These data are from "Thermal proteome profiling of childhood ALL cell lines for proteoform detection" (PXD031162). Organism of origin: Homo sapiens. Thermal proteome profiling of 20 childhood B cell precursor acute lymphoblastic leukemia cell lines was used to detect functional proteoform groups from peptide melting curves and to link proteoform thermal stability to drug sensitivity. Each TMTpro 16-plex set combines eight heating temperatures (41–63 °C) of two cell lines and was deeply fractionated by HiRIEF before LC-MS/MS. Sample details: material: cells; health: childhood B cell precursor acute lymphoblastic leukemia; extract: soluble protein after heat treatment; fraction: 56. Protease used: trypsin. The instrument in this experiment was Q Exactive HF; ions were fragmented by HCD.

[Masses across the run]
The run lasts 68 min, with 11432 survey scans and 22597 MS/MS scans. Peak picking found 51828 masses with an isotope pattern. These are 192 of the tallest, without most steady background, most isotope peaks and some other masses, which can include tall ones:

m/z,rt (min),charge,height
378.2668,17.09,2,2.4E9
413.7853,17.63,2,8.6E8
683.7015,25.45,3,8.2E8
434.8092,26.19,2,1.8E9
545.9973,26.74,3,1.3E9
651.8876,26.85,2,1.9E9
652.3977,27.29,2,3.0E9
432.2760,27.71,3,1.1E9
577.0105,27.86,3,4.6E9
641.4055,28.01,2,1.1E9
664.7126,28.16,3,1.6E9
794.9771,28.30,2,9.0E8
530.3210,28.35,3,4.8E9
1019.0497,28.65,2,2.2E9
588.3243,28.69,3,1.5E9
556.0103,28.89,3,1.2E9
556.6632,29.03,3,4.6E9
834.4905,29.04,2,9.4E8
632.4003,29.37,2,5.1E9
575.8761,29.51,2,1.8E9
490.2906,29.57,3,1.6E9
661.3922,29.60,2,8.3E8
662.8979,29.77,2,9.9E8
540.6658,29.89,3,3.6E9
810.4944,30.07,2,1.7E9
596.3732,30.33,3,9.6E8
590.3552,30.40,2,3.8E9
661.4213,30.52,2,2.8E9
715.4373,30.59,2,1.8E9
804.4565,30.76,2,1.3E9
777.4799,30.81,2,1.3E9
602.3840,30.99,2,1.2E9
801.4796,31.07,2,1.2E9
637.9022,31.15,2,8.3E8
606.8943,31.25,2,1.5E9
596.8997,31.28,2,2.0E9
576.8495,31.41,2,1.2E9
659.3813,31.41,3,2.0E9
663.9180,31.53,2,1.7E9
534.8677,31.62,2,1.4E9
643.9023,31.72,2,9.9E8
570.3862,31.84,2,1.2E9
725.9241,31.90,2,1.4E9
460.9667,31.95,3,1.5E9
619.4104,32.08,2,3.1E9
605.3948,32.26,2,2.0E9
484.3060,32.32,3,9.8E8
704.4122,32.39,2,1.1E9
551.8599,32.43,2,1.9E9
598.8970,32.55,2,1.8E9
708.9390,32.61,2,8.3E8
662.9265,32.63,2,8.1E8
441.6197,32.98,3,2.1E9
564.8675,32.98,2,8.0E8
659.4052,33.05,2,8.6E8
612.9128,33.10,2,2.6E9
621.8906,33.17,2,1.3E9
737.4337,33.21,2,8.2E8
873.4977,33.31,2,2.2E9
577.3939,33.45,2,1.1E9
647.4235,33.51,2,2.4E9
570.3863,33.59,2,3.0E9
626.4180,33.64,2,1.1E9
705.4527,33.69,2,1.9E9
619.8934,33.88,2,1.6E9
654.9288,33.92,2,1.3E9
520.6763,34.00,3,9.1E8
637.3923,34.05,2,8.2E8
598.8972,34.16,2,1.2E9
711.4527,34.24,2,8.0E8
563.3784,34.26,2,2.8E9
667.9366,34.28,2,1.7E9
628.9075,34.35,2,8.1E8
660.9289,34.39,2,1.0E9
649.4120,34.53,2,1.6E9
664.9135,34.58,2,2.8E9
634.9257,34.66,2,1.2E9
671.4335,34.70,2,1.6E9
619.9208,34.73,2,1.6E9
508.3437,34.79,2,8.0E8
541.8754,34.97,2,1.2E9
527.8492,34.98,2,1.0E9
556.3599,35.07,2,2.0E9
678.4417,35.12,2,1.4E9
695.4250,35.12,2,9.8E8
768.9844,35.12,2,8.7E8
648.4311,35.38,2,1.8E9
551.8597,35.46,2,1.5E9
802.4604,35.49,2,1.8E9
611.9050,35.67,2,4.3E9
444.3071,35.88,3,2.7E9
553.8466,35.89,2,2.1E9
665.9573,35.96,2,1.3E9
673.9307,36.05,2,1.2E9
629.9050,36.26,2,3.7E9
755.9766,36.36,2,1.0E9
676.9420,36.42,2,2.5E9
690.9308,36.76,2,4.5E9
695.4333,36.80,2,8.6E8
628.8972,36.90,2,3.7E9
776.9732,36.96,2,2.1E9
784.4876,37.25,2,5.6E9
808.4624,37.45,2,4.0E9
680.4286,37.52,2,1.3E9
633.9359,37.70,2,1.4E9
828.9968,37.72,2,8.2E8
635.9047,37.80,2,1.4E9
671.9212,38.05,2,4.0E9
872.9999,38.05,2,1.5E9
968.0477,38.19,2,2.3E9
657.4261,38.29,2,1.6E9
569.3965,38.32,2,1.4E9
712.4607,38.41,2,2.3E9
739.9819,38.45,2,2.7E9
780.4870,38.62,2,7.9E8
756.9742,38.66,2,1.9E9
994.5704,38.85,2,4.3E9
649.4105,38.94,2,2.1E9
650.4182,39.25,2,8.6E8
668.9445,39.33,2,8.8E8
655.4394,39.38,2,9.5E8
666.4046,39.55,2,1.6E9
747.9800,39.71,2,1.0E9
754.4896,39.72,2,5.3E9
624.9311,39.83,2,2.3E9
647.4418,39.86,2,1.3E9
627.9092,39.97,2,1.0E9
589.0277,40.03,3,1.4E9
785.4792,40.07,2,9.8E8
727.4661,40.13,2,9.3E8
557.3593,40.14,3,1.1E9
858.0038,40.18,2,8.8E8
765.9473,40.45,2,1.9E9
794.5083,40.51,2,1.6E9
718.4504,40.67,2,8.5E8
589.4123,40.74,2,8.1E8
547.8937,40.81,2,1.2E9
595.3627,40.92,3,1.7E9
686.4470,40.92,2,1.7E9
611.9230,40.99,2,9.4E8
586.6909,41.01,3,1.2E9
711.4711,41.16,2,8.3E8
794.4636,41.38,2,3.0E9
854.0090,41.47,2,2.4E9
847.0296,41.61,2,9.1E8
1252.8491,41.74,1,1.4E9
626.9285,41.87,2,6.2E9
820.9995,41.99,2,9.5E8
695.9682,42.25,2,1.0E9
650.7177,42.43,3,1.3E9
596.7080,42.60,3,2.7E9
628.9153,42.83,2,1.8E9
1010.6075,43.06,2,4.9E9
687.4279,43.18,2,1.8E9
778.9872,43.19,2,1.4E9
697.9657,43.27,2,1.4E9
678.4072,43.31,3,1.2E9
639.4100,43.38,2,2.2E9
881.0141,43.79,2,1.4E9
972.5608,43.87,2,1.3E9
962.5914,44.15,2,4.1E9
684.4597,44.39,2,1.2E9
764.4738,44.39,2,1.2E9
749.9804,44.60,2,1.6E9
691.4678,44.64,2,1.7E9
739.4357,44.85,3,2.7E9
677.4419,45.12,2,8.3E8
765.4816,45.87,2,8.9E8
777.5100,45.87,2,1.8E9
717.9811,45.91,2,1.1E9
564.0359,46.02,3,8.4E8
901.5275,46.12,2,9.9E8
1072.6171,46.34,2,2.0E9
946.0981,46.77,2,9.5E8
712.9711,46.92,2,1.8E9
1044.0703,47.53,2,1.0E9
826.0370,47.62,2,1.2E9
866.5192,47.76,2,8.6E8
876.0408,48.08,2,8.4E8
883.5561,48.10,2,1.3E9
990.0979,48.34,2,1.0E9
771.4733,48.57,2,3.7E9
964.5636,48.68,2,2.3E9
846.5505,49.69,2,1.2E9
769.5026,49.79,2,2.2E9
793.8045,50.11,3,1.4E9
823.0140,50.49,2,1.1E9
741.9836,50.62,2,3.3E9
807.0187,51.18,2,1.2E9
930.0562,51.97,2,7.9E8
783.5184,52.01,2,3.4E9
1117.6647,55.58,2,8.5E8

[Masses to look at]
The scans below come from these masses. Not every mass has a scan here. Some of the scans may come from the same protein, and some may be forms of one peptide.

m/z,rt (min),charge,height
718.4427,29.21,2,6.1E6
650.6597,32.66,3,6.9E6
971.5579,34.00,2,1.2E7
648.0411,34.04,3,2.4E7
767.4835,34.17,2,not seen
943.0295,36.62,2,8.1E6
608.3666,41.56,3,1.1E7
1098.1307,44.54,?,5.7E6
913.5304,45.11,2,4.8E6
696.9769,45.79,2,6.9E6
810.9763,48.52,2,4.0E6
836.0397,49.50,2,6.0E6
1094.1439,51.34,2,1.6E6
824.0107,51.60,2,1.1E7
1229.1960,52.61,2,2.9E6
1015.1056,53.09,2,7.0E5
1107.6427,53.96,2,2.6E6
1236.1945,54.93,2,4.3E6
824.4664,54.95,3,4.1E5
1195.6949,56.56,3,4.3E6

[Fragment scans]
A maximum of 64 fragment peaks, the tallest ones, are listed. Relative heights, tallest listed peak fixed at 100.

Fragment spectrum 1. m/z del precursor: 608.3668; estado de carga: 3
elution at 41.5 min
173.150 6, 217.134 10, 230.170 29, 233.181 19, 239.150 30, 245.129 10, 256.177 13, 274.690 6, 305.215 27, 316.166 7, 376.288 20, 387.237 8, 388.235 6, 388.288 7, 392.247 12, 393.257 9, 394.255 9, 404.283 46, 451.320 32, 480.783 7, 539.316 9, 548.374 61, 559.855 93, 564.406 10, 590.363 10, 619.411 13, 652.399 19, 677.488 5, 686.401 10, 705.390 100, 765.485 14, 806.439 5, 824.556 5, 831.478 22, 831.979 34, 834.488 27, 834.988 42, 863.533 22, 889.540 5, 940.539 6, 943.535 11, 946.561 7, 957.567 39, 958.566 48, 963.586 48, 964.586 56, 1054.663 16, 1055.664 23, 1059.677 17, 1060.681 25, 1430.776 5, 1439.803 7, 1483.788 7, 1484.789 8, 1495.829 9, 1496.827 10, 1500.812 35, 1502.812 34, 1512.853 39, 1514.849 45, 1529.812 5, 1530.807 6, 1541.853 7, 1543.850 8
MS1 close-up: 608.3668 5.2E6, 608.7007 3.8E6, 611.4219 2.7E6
Ranked matches:
1. [+304.2071]-VWDVRPFAPK[+304.2071] - 99%
Ion assignments: 274.69 y2²⁺ | 305.22 cleaved tag | 316.17 internal PFA | 376.29 a1 | 404.28 b1 | 451.32 y1 | 480.78 b5²⁺ | 548.37 y2 | 559.86 y7²⁺ | 590.36 b2 | 619.41 y3 | 705.39 b3 | 863.53 y5 | 943.54 b5-NH3

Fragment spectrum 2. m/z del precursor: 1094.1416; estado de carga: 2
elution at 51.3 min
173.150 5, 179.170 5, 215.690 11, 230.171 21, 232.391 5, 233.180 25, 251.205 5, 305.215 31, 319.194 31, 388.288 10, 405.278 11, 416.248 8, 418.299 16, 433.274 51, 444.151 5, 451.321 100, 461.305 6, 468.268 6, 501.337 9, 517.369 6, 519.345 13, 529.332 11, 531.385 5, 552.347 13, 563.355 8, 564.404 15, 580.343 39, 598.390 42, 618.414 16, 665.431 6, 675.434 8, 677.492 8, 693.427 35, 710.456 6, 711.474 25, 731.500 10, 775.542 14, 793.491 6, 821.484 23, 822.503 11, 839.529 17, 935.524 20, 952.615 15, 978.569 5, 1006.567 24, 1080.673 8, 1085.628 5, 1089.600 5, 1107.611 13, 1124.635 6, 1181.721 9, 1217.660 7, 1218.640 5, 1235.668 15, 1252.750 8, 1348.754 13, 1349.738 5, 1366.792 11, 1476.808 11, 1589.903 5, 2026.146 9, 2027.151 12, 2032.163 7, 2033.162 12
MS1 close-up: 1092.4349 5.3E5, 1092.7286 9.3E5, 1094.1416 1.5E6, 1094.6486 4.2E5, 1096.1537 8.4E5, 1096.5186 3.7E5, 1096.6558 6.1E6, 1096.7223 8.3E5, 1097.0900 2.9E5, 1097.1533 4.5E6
Ranked matches:
1. [+304.2071]-QFLQNATQLQLFK[+304.2071] - 99%
Ion assignments: 305.22 cleaved tag | 405.28 a1 | 433.27 b1 | 451.32 y1 | 552.35 a2 | 580.34 b2 | 598.39 y2 | 665.43 a3 | 693.43 b3 | 711.47 y3 | 793.49 a4 | 821.48 b4 | 822.50 y4-NH3 | 839.53 y4 | 935.52 b5 | 952.62 y5 | 978.57 a6 | 1006.57 b6 | 1080.67 y6 | 1085.63 precursor-NH3²⁺ | 1089.60 b7-H2O | 1107.61 b7 | 1181.72 y7 | 1217.66 b8-H2O | 1218.64 b8-NH3 | 1235.67 b8 | 1252.75 y8 | 1348.75 b9 | 1366.79 y9 | 1476.81 b10 | 1589.90 b11

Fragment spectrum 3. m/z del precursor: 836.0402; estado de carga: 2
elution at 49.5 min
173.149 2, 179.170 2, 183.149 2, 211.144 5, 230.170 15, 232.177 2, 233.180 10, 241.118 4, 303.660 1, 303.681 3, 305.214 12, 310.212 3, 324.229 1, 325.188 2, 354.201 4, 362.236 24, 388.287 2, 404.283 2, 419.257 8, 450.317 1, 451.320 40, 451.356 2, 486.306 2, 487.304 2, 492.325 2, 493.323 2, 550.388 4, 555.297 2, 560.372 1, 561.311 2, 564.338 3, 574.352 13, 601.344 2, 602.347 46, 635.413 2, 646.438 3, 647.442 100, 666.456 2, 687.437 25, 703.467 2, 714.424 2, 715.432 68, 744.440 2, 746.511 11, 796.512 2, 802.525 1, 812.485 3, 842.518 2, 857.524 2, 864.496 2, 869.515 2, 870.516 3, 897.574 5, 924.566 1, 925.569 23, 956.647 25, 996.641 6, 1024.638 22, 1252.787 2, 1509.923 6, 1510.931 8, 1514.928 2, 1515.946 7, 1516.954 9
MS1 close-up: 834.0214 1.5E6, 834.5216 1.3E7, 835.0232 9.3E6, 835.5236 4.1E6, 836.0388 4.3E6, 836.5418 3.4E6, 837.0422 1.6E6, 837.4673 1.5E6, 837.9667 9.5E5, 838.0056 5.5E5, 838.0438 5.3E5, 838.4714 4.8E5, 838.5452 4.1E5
Ranked matches:
1. [+304.2071]-GPE[+14.0157]LPLVPVK[+304.2071] - 90%
Ion assignments: 183.15 internal LP-CO | 211.14 internal LP | 241.12 internal PE[+14.0157] | 305.21 cleaved tag | 310.21 internal PLV | 324.23 internal LPL | 354.20 internal PE[+14.0157]L | 362.24 b1 | 451.32 y1 | 550.39 y2 | 564.34 internal PE[+14.0157]LPL | 574.35 a3 | 602.35 b3 | 647.44 y3 | 687.44 a4 | 715.43 b4 | 746.51 y4 | 812.49 b5 | 897.57 a6 | 925.57 b6 | 956.65 y6 | 996.64 a7 | 1024.64 b7

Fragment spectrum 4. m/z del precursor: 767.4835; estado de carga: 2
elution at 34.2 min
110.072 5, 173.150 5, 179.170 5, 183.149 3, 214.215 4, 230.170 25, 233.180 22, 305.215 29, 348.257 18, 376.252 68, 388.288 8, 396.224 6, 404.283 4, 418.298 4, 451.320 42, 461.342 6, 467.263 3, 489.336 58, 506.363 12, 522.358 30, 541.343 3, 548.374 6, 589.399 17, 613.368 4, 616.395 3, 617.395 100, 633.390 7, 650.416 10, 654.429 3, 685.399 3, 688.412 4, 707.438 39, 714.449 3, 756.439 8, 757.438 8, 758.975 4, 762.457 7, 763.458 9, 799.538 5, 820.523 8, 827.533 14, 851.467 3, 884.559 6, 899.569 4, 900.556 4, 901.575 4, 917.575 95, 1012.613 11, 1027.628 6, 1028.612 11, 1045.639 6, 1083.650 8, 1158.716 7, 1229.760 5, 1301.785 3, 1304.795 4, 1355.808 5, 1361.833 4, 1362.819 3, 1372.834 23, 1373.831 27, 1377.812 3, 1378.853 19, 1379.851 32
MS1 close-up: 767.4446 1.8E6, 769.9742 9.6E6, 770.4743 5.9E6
Ranked matches:
1. [+304.2071]-ALQPLGQAK[+304.2071] - 99%
Ion assignments: 305.22 cleaved tag | 348.26 a1 | 376.25 b1 | 396.22 internal QPLG | 451.32 y1 | 461.34 a2 | 467.26 internal PLGQA | 489.34 b2 | 522.36 y2 | 589.40 a3 | 617.40 b3 | 633.39 y3-NH3 | 650.42 y3 | 707.44 y4 | 714.45 b4 | 758.98 precursor-NH3²⁺ | 799.54 a5 | 820.52 y5 | 827.53 b5 | 884.56 b6 | 900.56 y6-NH3 | 917.58 y6 | 1012.61 b7 | 1028.61 y7-NH3 | 1045.64 y7 | 1083.65 b8 | 1158.72 y8

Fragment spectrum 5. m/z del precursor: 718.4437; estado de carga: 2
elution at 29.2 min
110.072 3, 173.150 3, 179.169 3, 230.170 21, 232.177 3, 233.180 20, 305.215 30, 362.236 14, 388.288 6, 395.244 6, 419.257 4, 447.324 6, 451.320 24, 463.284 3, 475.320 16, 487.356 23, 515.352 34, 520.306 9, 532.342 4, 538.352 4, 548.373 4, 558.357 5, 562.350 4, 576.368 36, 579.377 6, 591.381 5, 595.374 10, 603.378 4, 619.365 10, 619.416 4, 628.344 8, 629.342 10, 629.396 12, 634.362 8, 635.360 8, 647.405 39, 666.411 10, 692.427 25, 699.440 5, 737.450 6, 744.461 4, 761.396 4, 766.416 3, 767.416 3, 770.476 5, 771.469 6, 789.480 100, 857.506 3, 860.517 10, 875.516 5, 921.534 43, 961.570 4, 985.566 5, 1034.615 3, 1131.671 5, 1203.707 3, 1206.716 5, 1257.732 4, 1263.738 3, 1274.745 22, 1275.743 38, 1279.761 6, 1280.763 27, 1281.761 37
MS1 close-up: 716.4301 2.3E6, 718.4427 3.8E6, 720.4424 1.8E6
Ranked matches:
1. [+304.2071]-GLTAPPGSK[+304.2071] - 99%
Ion assignments: 305.22 cleaved tag | 362.24 b1 | 395.24 y5²⁺ | 447.32 a2 | 451.32 y1 | 475.32 b2 | 538.35 y2 | 548.37 a3 | 558.36 b3-H2O | 576.37 b3 | 595.37 y3 | 629.40 b4-H2O | 647.41 b4 | 692.43 y4 | 744.46 b5 | 771.47 y5-H2O | 789.48 y5 | 860.52 y6 | 961.57 y7 | 985.57 b8

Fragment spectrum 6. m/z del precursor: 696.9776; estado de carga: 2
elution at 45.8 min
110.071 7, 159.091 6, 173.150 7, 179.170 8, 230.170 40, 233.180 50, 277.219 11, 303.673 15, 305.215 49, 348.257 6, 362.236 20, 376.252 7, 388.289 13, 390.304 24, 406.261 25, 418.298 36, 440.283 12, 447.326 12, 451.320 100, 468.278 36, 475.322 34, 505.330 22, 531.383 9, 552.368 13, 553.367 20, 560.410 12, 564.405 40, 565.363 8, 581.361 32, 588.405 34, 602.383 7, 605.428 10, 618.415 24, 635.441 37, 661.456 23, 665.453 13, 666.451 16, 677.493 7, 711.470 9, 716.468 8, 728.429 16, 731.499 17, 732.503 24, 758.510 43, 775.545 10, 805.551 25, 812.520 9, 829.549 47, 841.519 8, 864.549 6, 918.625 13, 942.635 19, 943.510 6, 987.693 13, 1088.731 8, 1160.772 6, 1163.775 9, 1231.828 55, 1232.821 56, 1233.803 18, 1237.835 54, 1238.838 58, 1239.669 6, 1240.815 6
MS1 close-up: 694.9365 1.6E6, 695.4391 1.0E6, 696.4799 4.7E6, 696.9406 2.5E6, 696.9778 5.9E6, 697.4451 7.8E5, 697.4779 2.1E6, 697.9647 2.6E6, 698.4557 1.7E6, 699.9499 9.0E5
Ranked matches:
1. [+304.2071]-LGLQILK[+304.2071] - 98%
Ion assignments: 305.22 cleaved tag | 390.30 a1 | 418.30 b1 | 447.33 a2 | 451.32 y1 | 475.32 b2 | 560.41 a3 | 564.41 y2 | 588.41 b3 | 677.49 y3 | 716.47 b4 | 805.55 y4 | 812.52 b5-NH3 | 829.55 b5 | 918.63 y5 | 942.64 b6

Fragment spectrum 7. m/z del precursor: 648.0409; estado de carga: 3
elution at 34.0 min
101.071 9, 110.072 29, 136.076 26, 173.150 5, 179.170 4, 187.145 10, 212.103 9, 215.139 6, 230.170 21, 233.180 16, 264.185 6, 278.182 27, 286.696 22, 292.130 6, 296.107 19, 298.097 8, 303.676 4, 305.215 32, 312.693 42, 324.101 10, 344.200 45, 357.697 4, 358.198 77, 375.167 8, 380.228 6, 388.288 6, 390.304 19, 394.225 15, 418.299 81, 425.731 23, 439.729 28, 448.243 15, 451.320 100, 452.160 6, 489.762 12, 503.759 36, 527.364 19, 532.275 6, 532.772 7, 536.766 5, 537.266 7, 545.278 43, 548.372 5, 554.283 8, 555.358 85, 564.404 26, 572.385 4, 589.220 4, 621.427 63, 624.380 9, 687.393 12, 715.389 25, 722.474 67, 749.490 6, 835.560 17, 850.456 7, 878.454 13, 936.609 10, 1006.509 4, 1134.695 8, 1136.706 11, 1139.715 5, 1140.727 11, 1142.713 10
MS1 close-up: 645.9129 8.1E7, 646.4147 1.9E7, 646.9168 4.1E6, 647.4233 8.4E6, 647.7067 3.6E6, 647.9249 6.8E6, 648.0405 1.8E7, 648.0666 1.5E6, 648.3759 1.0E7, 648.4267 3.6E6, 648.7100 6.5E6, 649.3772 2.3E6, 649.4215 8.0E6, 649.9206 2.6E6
Ranked matches:
1. [+304.2071]-LHC[+57.0215]YQTLTGIK[+304.2071] - 99%
Ion assignments: 101.07 immonium Q | 110.07 immonium H | 136.08 immonium Y | 187.15 internal TL-CO | 215.14 internal TL | 278.18 b2²⁺ | 292.13 internal YQ | 296.11 internal C[+57.0215]Y-CO | 298.10 internal HC[+57.0215] | 305.22 cleaved tag | 324.10 internal C[+57.0215]Y | 358.20 b3²⁺ | 390.30 a1 | 418.30 b1 | 439.73 b4²⁺ | 451.32 y1 | 452.16 internal C[+57.0215]YQ | 503.76 b5²⁺ | 527.36 a2 | 545.28 b6-H2O²⁺ | 554.28 b6²⁺ | 555.36 b2 | 564.40 y2 | 589.22 internal HC[+57.0215]YQ | 621.43 y3 | 687.39 a3 | 715.39 b3 | 722.47 y4 | 835.56 y5 | 850.46 a4 | 878.45 b4 | 936.61 y6 | 1006.51 b5

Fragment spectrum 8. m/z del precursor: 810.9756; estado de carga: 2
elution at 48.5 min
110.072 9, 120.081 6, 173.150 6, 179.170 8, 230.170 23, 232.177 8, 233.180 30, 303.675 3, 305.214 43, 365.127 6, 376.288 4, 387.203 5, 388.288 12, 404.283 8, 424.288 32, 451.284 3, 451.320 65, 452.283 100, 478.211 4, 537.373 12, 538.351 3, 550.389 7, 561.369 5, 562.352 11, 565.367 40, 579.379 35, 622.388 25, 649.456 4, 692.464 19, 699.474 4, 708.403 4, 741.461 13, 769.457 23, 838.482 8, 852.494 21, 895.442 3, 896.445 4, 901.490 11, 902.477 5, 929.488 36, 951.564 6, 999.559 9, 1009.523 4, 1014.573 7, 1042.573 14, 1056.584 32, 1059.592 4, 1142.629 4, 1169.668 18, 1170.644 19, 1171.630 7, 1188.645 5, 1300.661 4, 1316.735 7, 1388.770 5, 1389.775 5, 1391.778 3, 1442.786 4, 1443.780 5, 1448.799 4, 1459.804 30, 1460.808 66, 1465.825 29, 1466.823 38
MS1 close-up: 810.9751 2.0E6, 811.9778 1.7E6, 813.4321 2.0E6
Ranked matches:
1. [+304.2071]-FIGFC[+57.0215]IQK[+304.2071] - 99%
Ion assignments: 120.08 immonium F | 305.21 cleaved tag | 365.13 internal GFC[+57.0215] | 424.29 a1 | 451.32 y1 | 452.28 b1 | 478.21 internal IGFC[+57.0215] | 537.37 a2 | 561.37 y2-H2O | 562.35 y2-NH3 | 565.37 b2 | 579.38 y2 | 622.39 b3 | 692.46 y3 | 741.46 a4 | 769.46 b4 | 852.49 y4 | 901.49 a5 | 929.49 b5 | 999.56 y5 | 1014.57 a6 | 1042.57 b6 | 1056.58 y6 | 1169.67 y7

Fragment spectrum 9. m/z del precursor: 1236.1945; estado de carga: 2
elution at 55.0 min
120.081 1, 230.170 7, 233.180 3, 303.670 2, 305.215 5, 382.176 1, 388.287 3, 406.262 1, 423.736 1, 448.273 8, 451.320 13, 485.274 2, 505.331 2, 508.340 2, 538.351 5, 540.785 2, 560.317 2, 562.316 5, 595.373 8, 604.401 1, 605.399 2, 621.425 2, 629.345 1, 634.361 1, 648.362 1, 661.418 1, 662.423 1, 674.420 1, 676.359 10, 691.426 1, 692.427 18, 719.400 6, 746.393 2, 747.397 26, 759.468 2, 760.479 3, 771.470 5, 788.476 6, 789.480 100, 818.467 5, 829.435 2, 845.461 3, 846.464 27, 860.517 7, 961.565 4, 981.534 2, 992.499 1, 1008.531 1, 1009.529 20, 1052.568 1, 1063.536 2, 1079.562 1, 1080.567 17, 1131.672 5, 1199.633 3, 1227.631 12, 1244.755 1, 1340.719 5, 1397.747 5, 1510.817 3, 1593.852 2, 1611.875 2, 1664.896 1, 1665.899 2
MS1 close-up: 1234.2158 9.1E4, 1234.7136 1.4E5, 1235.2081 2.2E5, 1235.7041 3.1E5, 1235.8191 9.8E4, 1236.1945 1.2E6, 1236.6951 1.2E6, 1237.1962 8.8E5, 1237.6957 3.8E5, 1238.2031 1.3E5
Against scan 5, the neutral mass is about 1035.50 Da heavier. Shared peaks include that scan's y1, y2, y3, y4, y5, y6 and y7. Shifted by that mass: scan 5's b1 to 1397.75 (b10 here), b2 to 1510.82 (b11 here), b3 to 1611.88 (b12 here).
Ranked matches:
1. [+304.2071]-E[+14.0157]NNAVYAFLGLTAPPGSK[+304.2071] - 90%
Ion assignments: 120.08 immonium F | 305.22 cleaved tag | 382.18 internal YAF | 448.27 b1 | 451.32 y1 | 538.35 y2 | 562.32 b2 | 595.37 y3 | 648.36 a3 | 674.42 y4-H2O | 676.36 b3 | 692.43 y4 | 719.40 a4 | 747.40 b4 | 771.47 y5-H2O | 789.48 y5 | 818.47 a5 | 829.44 b5-NH3 | 846.46 b5 | 860.52 y6 | 961.57 y7 | 981.53 a6 | 992.50 b6-NH3 | 1009.53 b6 | 1052.57 a7 | 1063.54 b7-NH3 | 1080.57 b7 | 1131.67 y9 | 1199.63 a8 | 1227.63 b8 | 1244.76 y10 | 1340.72 b9 | 1397.75 b10 | 1510.82 b11 | 1593.85 b12-H2O | 1611.88 b12 | 1664.90 b13-H2O | 1665.90 b13-H2O iso1

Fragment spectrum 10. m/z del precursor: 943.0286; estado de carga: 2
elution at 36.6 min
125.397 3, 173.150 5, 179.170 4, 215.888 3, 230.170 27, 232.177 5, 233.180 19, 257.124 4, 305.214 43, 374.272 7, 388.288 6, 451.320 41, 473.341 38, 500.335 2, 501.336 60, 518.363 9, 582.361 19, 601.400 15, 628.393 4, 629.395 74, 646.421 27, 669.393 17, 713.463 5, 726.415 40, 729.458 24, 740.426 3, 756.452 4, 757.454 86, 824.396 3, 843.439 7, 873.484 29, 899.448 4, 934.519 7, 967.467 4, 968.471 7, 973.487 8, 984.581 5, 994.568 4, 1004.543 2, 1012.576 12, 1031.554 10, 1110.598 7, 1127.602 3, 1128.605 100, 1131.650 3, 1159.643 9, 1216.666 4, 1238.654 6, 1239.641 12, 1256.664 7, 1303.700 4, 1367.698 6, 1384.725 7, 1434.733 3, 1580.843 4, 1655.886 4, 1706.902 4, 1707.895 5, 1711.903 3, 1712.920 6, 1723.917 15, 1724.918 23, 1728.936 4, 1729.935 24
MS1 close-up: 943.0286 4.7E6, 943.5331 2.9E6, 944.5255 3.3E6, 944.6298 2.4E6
Ranked matches:
1. [+304.2071]-PVQQPSAFGSMK[+304.2071] - 99%
Ion assignments: 257.12 internal QQ | 305.21 cleaved tag | 374.27 a1 | 451.32 y1 | 473.34 a2 | 501.34 b2 | 582.36 y2 | 601.40 a3 | 629.40 b3 | 669.39 y3 | 726.42 y4 | 729.46 a4 | 740.43 b4-NH3 | 757.45 b4 | 873.48 y5 | 934.52 precursor-NH3²⁺ | 984.58 a7 | 994.57 b7-H2O | 1012.58 b7 | 1031.55 y7 | 1110.60 y8-H2O | 1128.61 y8 | 1131.65 a8 | 1159.64 b8 | 1216.67 b9 | 1238.65 y9-H2O | 1239.64 y9-NH3 | 1256.66 y9 | 1303.70 b10 | 1367.70 y10-NH3 | 1384.73 y10 | 1434.73 b11

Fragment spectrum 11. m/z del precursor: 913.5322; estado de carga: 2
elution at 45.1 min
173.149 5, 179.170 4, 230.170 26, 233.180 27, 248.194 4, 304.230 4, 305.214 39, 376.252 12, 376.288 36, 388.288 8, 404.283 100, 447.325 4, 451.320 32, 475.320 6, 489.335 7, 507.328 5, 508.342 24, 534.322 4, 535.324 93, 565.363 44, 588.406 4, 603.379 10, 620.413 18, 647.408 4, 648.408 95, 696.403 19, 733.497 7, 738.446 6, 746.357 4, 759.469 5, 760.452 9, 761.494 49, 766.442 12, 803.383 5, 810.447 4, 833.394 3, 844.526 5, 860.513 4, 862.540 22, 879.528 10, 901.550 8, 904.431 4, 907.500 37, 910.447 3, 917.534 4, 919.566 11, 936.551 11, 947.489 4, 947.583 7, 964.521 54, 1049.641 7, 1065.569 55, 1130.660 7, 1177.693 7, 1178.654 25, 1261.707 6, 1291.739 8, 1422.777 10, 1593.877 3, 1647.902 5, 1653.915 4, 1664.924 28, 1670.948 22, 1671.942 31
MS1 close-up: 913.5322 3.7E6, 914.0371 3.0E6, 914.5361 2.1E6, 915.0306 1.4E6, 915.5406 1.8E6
Ranked matches:
1. [+304.2071]-VMIITGPNMGGK[+304.2071] - 99%
Ion assignments: 305.21 cleaved tag | 376.29 a1 | 404.28 b1 | 451.32 y1 | 507.33 a2 | 508.34 y2 | 535.32 b2 | 565.36 y3 | 620.41 a3 | 648.41 b3 | 696.40 y4 | 733.50 a4 | 761.49 b4 | 810.45 y5 | 844.53 b5-H2O | 862.54 b5 | 901.55 b6-H2O | 907.50 y6 | 919.57 b6 | 947.49 y7-NH3 | 964.52 y7 | 1065.57 y8 | 1130.66 b8 | 1178.65 y9 | 1261.71 b9 | 1291.74 y10 | 1422.78 y11

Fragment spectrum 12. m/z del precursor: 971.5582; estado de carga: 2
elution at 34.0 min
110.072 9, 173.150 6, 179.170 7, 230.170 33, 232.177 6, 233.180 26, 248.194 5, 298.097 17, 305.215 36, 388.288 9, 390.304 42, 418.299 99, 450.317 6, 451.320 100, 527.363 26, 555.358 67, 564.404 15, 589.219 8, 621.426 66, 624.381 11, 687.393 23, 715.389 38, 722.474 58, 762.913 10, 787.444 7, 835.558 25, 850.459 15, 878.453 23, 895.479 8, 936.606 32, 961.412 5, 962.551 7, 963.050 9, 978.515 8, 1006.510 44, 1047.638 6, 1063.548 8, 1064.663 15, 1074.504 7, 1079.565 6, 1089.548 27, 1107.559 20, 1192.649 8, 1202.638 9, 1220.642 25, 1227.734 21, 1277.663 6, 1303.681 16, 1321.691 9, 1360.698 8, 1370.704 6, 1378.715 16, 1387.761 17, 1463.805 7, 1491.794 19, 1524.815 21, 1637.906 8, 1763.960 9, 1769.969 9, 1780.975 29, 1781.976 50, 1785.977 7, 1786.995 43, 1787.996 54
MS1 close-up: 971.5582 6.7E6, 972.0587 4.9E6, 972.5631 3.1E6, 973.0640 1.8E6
Same neutral mass as scan 7, in a different charge state and at about the same time. Recurring here: scan 7's b4, b5, y1, y2, y3, y4, y5 and y6.
Ranked matches:
1. [+304.2071]-LHC[+57.0215]YQTLTGIK[+304.2071] - 99%
Ion assignments: 110.07 immonium H | 298.10 internal HC[+57.0215] | 305.22 cleaved tag | 390.30 a1 | 418.30 b1 | 451.32 y1 | 527.36 a2 | 555.36 b2 | 564.40 y2 | 589.22 internal HC[+57.0215]YQ | 621.43 y3 | 687.39 a3 | 715.39 b3 | 722.47 y4 | 762.91 y10²⁺ | 835.56 y5 | 850.46 a4 | 878.45 b4 | 936.61 y6 | 962.55 precursor-H2O²⁺ | 963.05 precursor-NH3²⁺ | 978.52 a5 | 1006.51 b5 | 1047.64 y7-NH3 | 1064.66 y7 | 1079.57 a6 | 1089.55 b6-H2O | 1107.56 b6 | 1192.65 a7 | 1202.64 b7-H2O | 1220.64 b7 | 1227.73 y8 | 1303.68 b8-H2O | 1321.69 b8 | 1360.70 b9-H2O | 1378.72 b9 | 1387.76 y9 | 1463.81 a10 | 1491.79 b10 | 1524.82 y10

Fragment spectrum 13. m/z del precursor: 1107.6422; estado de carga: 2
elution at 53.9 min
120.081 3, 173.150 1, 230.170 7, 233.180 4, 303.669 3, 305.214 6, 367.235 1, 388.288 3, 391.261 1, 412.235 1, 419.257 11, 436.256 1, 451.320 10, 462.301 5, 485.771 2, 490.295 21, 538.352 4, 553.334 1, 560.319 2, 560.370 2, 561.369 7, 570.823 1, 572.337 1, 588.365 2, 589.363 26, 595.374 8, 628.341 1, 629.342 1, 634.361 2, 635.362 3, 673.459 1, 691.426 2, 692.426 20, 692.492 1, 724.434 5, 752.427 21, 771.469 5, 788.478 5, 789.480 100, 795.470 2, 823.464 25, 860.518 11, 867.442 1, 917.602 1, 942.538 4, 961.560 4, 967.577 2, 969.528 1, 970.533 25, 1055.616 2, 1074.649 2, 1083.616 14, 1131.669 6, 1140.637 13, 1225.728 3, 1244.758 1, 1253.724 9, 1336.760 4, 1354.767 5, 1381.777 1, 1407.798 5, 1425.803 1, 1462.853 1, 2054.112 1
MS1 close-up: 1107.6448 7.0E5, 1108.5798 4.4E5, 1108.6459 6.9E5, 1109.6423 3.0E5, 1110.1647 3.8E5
Against scan 5, the neutral mass is about 778.40 Da heavier. Shared peaks include scan 5's y1, y2, y3, y4, y5, y6 and y7. Shifted by that mass: scan 5's b1 to 1140.64 (b8 here), b2 to 1253.72 (b9 here), b3 to 1354.77 (b10 here), b4 to 1425.80 (b11 here).
Ranked matches:
1. [+304.2071]-NAVYAFLGLTAPPGSK[+304.2071] - 99%
Ion assignments: 120.08 immonium F | 305.21 cleaved tag | 391.26 a1 | 419.26 b1 | 451.32 y1 | 462.30 a2 | 490.30 b2 | 538.35 y2 | 561.37 a3 | 572.34 b3-NH3 | 589.36 b3 | 595.37 y3 | 692.43 y4 | 724.43 a4 | 752.43 b4 | 771.47 y5-H2O | 789.48 y5 | 795.47 a5 | 823.46 b5 | 860.52 y6 | 942.54 a6 | 961.56 y7 | 970.53 b6 | 1055.62 a7 | 1074.65 y8 | 1083.62 b7 | 1131.67 y9 | 1140.64 b8 | 1225.73 a9 | 1244.76 y10 | 1253.72 b9 | 1336.76 b10-H2O | 1354.77 b10 | 1407.80 b11-H2O | 1425.80 b11 | 1462.85 y12

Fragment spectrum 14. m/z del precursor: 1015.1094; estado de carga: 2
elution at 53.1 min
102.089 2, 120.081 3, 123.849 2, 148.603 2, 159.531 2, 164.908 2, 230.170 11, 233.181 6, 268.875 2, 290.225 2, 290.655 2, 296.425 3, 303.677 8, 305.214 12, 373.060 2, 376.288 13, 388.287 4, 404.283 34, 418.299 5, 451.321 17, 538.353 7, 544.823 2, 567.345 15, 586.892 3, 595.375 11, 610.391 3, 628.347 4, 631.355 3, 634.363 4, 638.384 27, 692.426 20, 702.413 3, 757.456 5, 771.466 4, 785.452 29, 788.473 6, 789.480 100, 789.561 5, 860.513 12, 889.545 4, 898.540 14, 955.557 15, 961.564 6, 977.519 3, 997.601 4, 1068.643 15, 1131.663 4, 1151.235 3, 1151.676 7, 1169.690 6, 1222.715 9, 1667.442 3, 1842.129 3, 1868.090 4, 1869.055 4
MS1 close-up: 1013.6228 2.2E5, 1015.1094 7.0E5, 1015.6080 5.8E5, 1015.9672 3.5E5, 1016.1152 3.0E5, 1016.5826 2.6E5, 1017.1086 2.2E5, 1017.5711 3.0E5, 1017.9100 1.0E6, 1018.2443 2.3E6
Against scan 13, the neutral mass is about 185.07 Da lighter. The peaks in common include that scan's y1, y2, y3, y4, y5, y6, y7 and y9. Moved by the same mass: that scan's b5 to 638.38 (b3 here), b6 to 785.45 (b4 here), b7 to 898.54 (b5 here), b8 to 955.56 (b6 here), b9 to 1068.64 (b7 here).
Ranked matches:
1. [+304.2071]-VYAFLGLTAPPGSK[+304.2071] - 90%
Ion assignments: 120.08 immonium F | 305.21 cleaved tag | 376.29 a1 | 404.28 b1 | 451.32 y1 | 538.35 y2 | 567.35 b2 | 595.38 y3 | 610.39 a3 | 638.38 b3 | 692.43 y4 | 757.46 a4 | 771.47 y5-H2O | 785.45 b4 | 789.48 y5 | 860.51 y6 | 898.54 b5 | 955.56 b6 | 961.56 y7 | 1068.64 b7 | 1131.66 y9 | 1151.68 b8-H2O | 1169.69 b8 | 1222.72 b9-H2O

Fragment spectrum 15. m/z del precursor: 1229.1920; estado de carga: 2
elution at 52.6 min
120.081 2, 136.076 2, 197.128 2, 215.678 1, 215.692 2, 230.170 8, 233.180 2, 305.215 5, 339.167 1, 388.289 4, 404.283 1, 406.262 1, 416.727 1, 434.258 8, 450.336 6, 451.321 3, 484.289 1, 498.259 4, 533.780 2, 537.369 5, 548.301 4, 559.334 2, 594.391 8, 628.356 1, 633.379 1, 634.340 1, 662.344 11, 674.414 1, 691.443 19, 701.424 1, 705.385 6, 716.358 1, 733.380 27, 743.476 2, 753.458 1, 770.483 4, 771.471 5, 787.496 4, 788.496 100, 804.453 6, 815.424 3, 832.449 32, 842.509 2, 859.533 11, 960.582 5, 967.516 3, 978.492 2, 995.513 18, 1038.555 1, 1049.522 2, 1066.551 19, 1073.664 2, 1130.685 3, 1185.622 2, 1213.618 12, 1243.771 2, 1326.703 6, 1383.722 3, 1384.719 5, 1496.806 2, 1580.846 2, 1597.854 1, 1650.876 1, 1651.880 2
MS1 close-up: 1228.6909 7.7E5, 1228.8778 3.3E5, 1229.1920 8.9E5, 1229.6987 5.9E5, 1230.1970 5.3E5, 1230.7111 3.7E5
Compared with scan 9, this peptide measures about 14.01 Da lighter. Recurring here: that scan's y1. Moved by the same mass: scan 9's b1 to 434.26, b2 to 548.30, b3 to 662.34, b4 to 733.38, b5 to 832.45.
Ranked matches:
1. [+304.2071]-ENNAVYAFLGLTAPPGSK[+304.2071] - 99%
Ion assignments: 120.08 immonium F | 136.08 immonium Y | 305.22 cleaved tag | 339.17 internal PPGS | 406.26 a1 | 434.26 b1 | 451.32 y1 | 548.30 b2 | 662.34 b3 | 674.41 y4-H2O | 705.39 a4 | 716.36 b4-NH3 | 733.38 b4 | 771.47 y5-H2O | 804.45 y13-H2O²⁺ | 815.42 b5-NH3 | 832.45 b5 | 842.51 y6-H2O | 967.52 a6 | 978.49 b6-NH3 | 995.51 b6 | 1038.56 a7 | 1049.52 b7-NH3 | 1066.55 b7 | 1185.62 a8 | 1213.62 b8 | 1326.70 b9 | 1383.72 b10 | 1384.72 b10 iso1 | 1496.81 b11 | 1597.85 b12 | 1650.88 b13-H2O | 1651.88 b13-NH3

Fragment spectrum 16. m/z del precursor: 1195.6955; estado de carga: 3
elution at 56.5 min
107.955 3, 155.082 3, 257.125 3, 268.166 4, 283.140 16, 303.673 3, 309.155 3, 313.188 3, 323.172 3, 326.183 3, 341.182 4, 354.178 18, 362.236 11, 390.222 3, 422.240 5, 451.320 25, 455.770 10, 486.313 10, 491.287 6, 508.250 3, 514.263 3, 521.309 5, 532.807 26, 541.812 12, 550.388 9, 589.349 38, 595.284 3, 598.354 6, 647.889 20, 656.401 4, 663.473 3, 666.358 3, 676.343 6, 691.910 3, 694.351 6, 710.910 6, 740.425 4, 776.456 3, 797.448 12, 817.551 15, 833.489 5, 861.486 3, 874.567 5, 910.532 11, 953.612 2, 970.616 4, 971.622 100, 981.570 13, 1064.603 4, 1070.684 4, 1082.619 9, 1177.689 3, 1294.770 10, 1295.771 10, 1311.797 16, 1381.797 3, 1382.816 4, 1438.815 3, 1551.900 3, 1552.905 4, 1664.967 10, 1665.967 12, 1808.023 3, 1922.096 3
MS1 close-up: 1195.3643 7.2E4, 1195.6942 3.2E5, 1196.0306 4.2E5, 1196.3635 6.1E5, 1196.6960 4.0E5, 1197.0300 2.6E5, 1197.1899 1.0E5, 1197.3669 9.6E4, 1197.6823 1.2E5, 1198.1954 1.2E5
Ranked matches:
1. [+304.2071]-GPPPSGIATLVSGIAGGAIPGQAPGSVPGPGLVK[+304.2071] - 99%
Ion assignments: 155.08 internal PG | 257.13 internal GQA | 268.17 internal IPG | 283.14 internal PGQ | 309.16 internal PGPG | 341.18 internal PGSV | 354.18 internal PGQA | 362.24 b1 | 422.24 internal PGPGL | 451.32 y1 | 486.31 y7²⁺ | 508.25 internal PGQAPG | 521.31 internal PGPGLV | 550.39 y2 | 647.89 y11-NH3²⁺ | 656.40 y11²⁺ | 663.47 y3 | 740.43 b5 | 797.45 b6 | 817.55 y5 | 874.57 y6 | 910.53 b7 | 971.62 y7 | 981.57 b8 | 1064.60 b9-H2O | 1070.68 y8 | 1082.62 b9 | 1177.69 b10-H2O | 1294.77 b11 | 1295.77 b11 iso1 | 1311.80 y11 | 1381.80 b12 | 1438.82 b13 | 1551.90 b14 | 1552.91 b14 iso1 | 1664.97 y15 | 1665.97 y15 iso1 | 1808.02 b18

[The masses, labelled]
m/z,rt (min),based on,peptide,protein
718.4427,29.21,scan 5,[+304.2071]-GLTAPPGSK[+304.2071],SH3BGRL
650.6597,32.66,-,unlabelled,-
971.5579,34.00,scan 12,[+304.2071]-LHC[+57.0215]YQTLTGIK[+304.2071],TRAPPC4
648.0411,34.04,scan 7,[+304.2071]-LHC[+57.0215]YQTLTGIK[+304.2071],TRAPPC4
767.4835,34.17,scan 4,[+304.2071]-ALQPLGQAK[+304.2071],DENND1A
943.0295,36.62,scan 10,[+304.2071]-PVQQPSAFGSMK[+304.2071],GSK3B
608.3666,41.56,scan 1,[+304.2071]-VWDVRPFAPK[+304.2071],SNRNP40
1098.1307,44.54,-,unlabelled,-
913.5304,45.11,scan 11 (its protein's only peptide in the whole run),[+304.2071]-VMIITGPNMGGK[+304.2071],MSH3 (rests on one peptide)
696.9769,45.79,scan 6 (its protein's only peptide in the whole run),[+304.2071]-LGLQILK[+304.2071],MCOLN2 (rests on one peptide)
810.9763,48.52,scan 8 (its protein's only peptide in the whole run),[+304.2071]-FIGFC[+57.0215]IQK[+304.2071],UAP1 (rests on one peptide)
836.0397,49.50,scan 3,[+304.2071]-GPE[+14.0157]LPLVPVK[+304.2071],SNRNP40
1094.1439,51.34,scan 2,[+304.2071]-QFLQNATQLQLFK[+304.2071],DENND1A
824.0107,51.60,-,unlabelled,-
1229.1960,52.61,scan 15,[+304.2071]-ENNAVYAFLGLTAPPGSK[+304.2071],SH3BGRL
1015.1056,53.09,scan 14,[+304.2071]-VYAFLGLTAPPGSK[+304.2071],SH3BGRL
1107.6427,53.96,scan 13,[+304.2071]-NAVYAFLGLTAPPGSK[+304.2071],SH3BGRL
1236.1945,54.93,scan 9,[+304.2071]-E[+14.0157]NNAVYAFLGLTAPPGSK[+304.2071],SH3BGRL
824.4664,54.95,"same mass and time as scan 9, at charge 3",[+304.2071]-E[+14.0157]NNAVYAFLGLTAPPGSK[+304.2071],SH3BGRL
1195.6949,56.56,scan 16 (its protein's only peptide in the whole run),[+304.2071]-GPPPSGIATLVSGIAGGAIPGQAPGSVPGPGLVK[+304.2071],DCTN1 (rests on one peptide)

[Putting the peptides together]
- Scans 1 and 3: 2 peptides of U5 small nuclear ribonucleoprotein 40 kDa protein (SNRNP40, Q96DI7). These scans cover residues 9-18 and 261-270 of its 357 residues.
- Scans 2 and 4: 2 peptides of DENN domain-containing protein 1A (DENND1A, Q8TEH3). These scans cover residues 353-365 and 583-591 of its 1009 residues.
- Scans 5, 9, 13, 14 and 15: 4 peptides of Adapter SH3BGRL (SH3BGRL, O75368). These scans cover residues 87-104 of its 114 residues.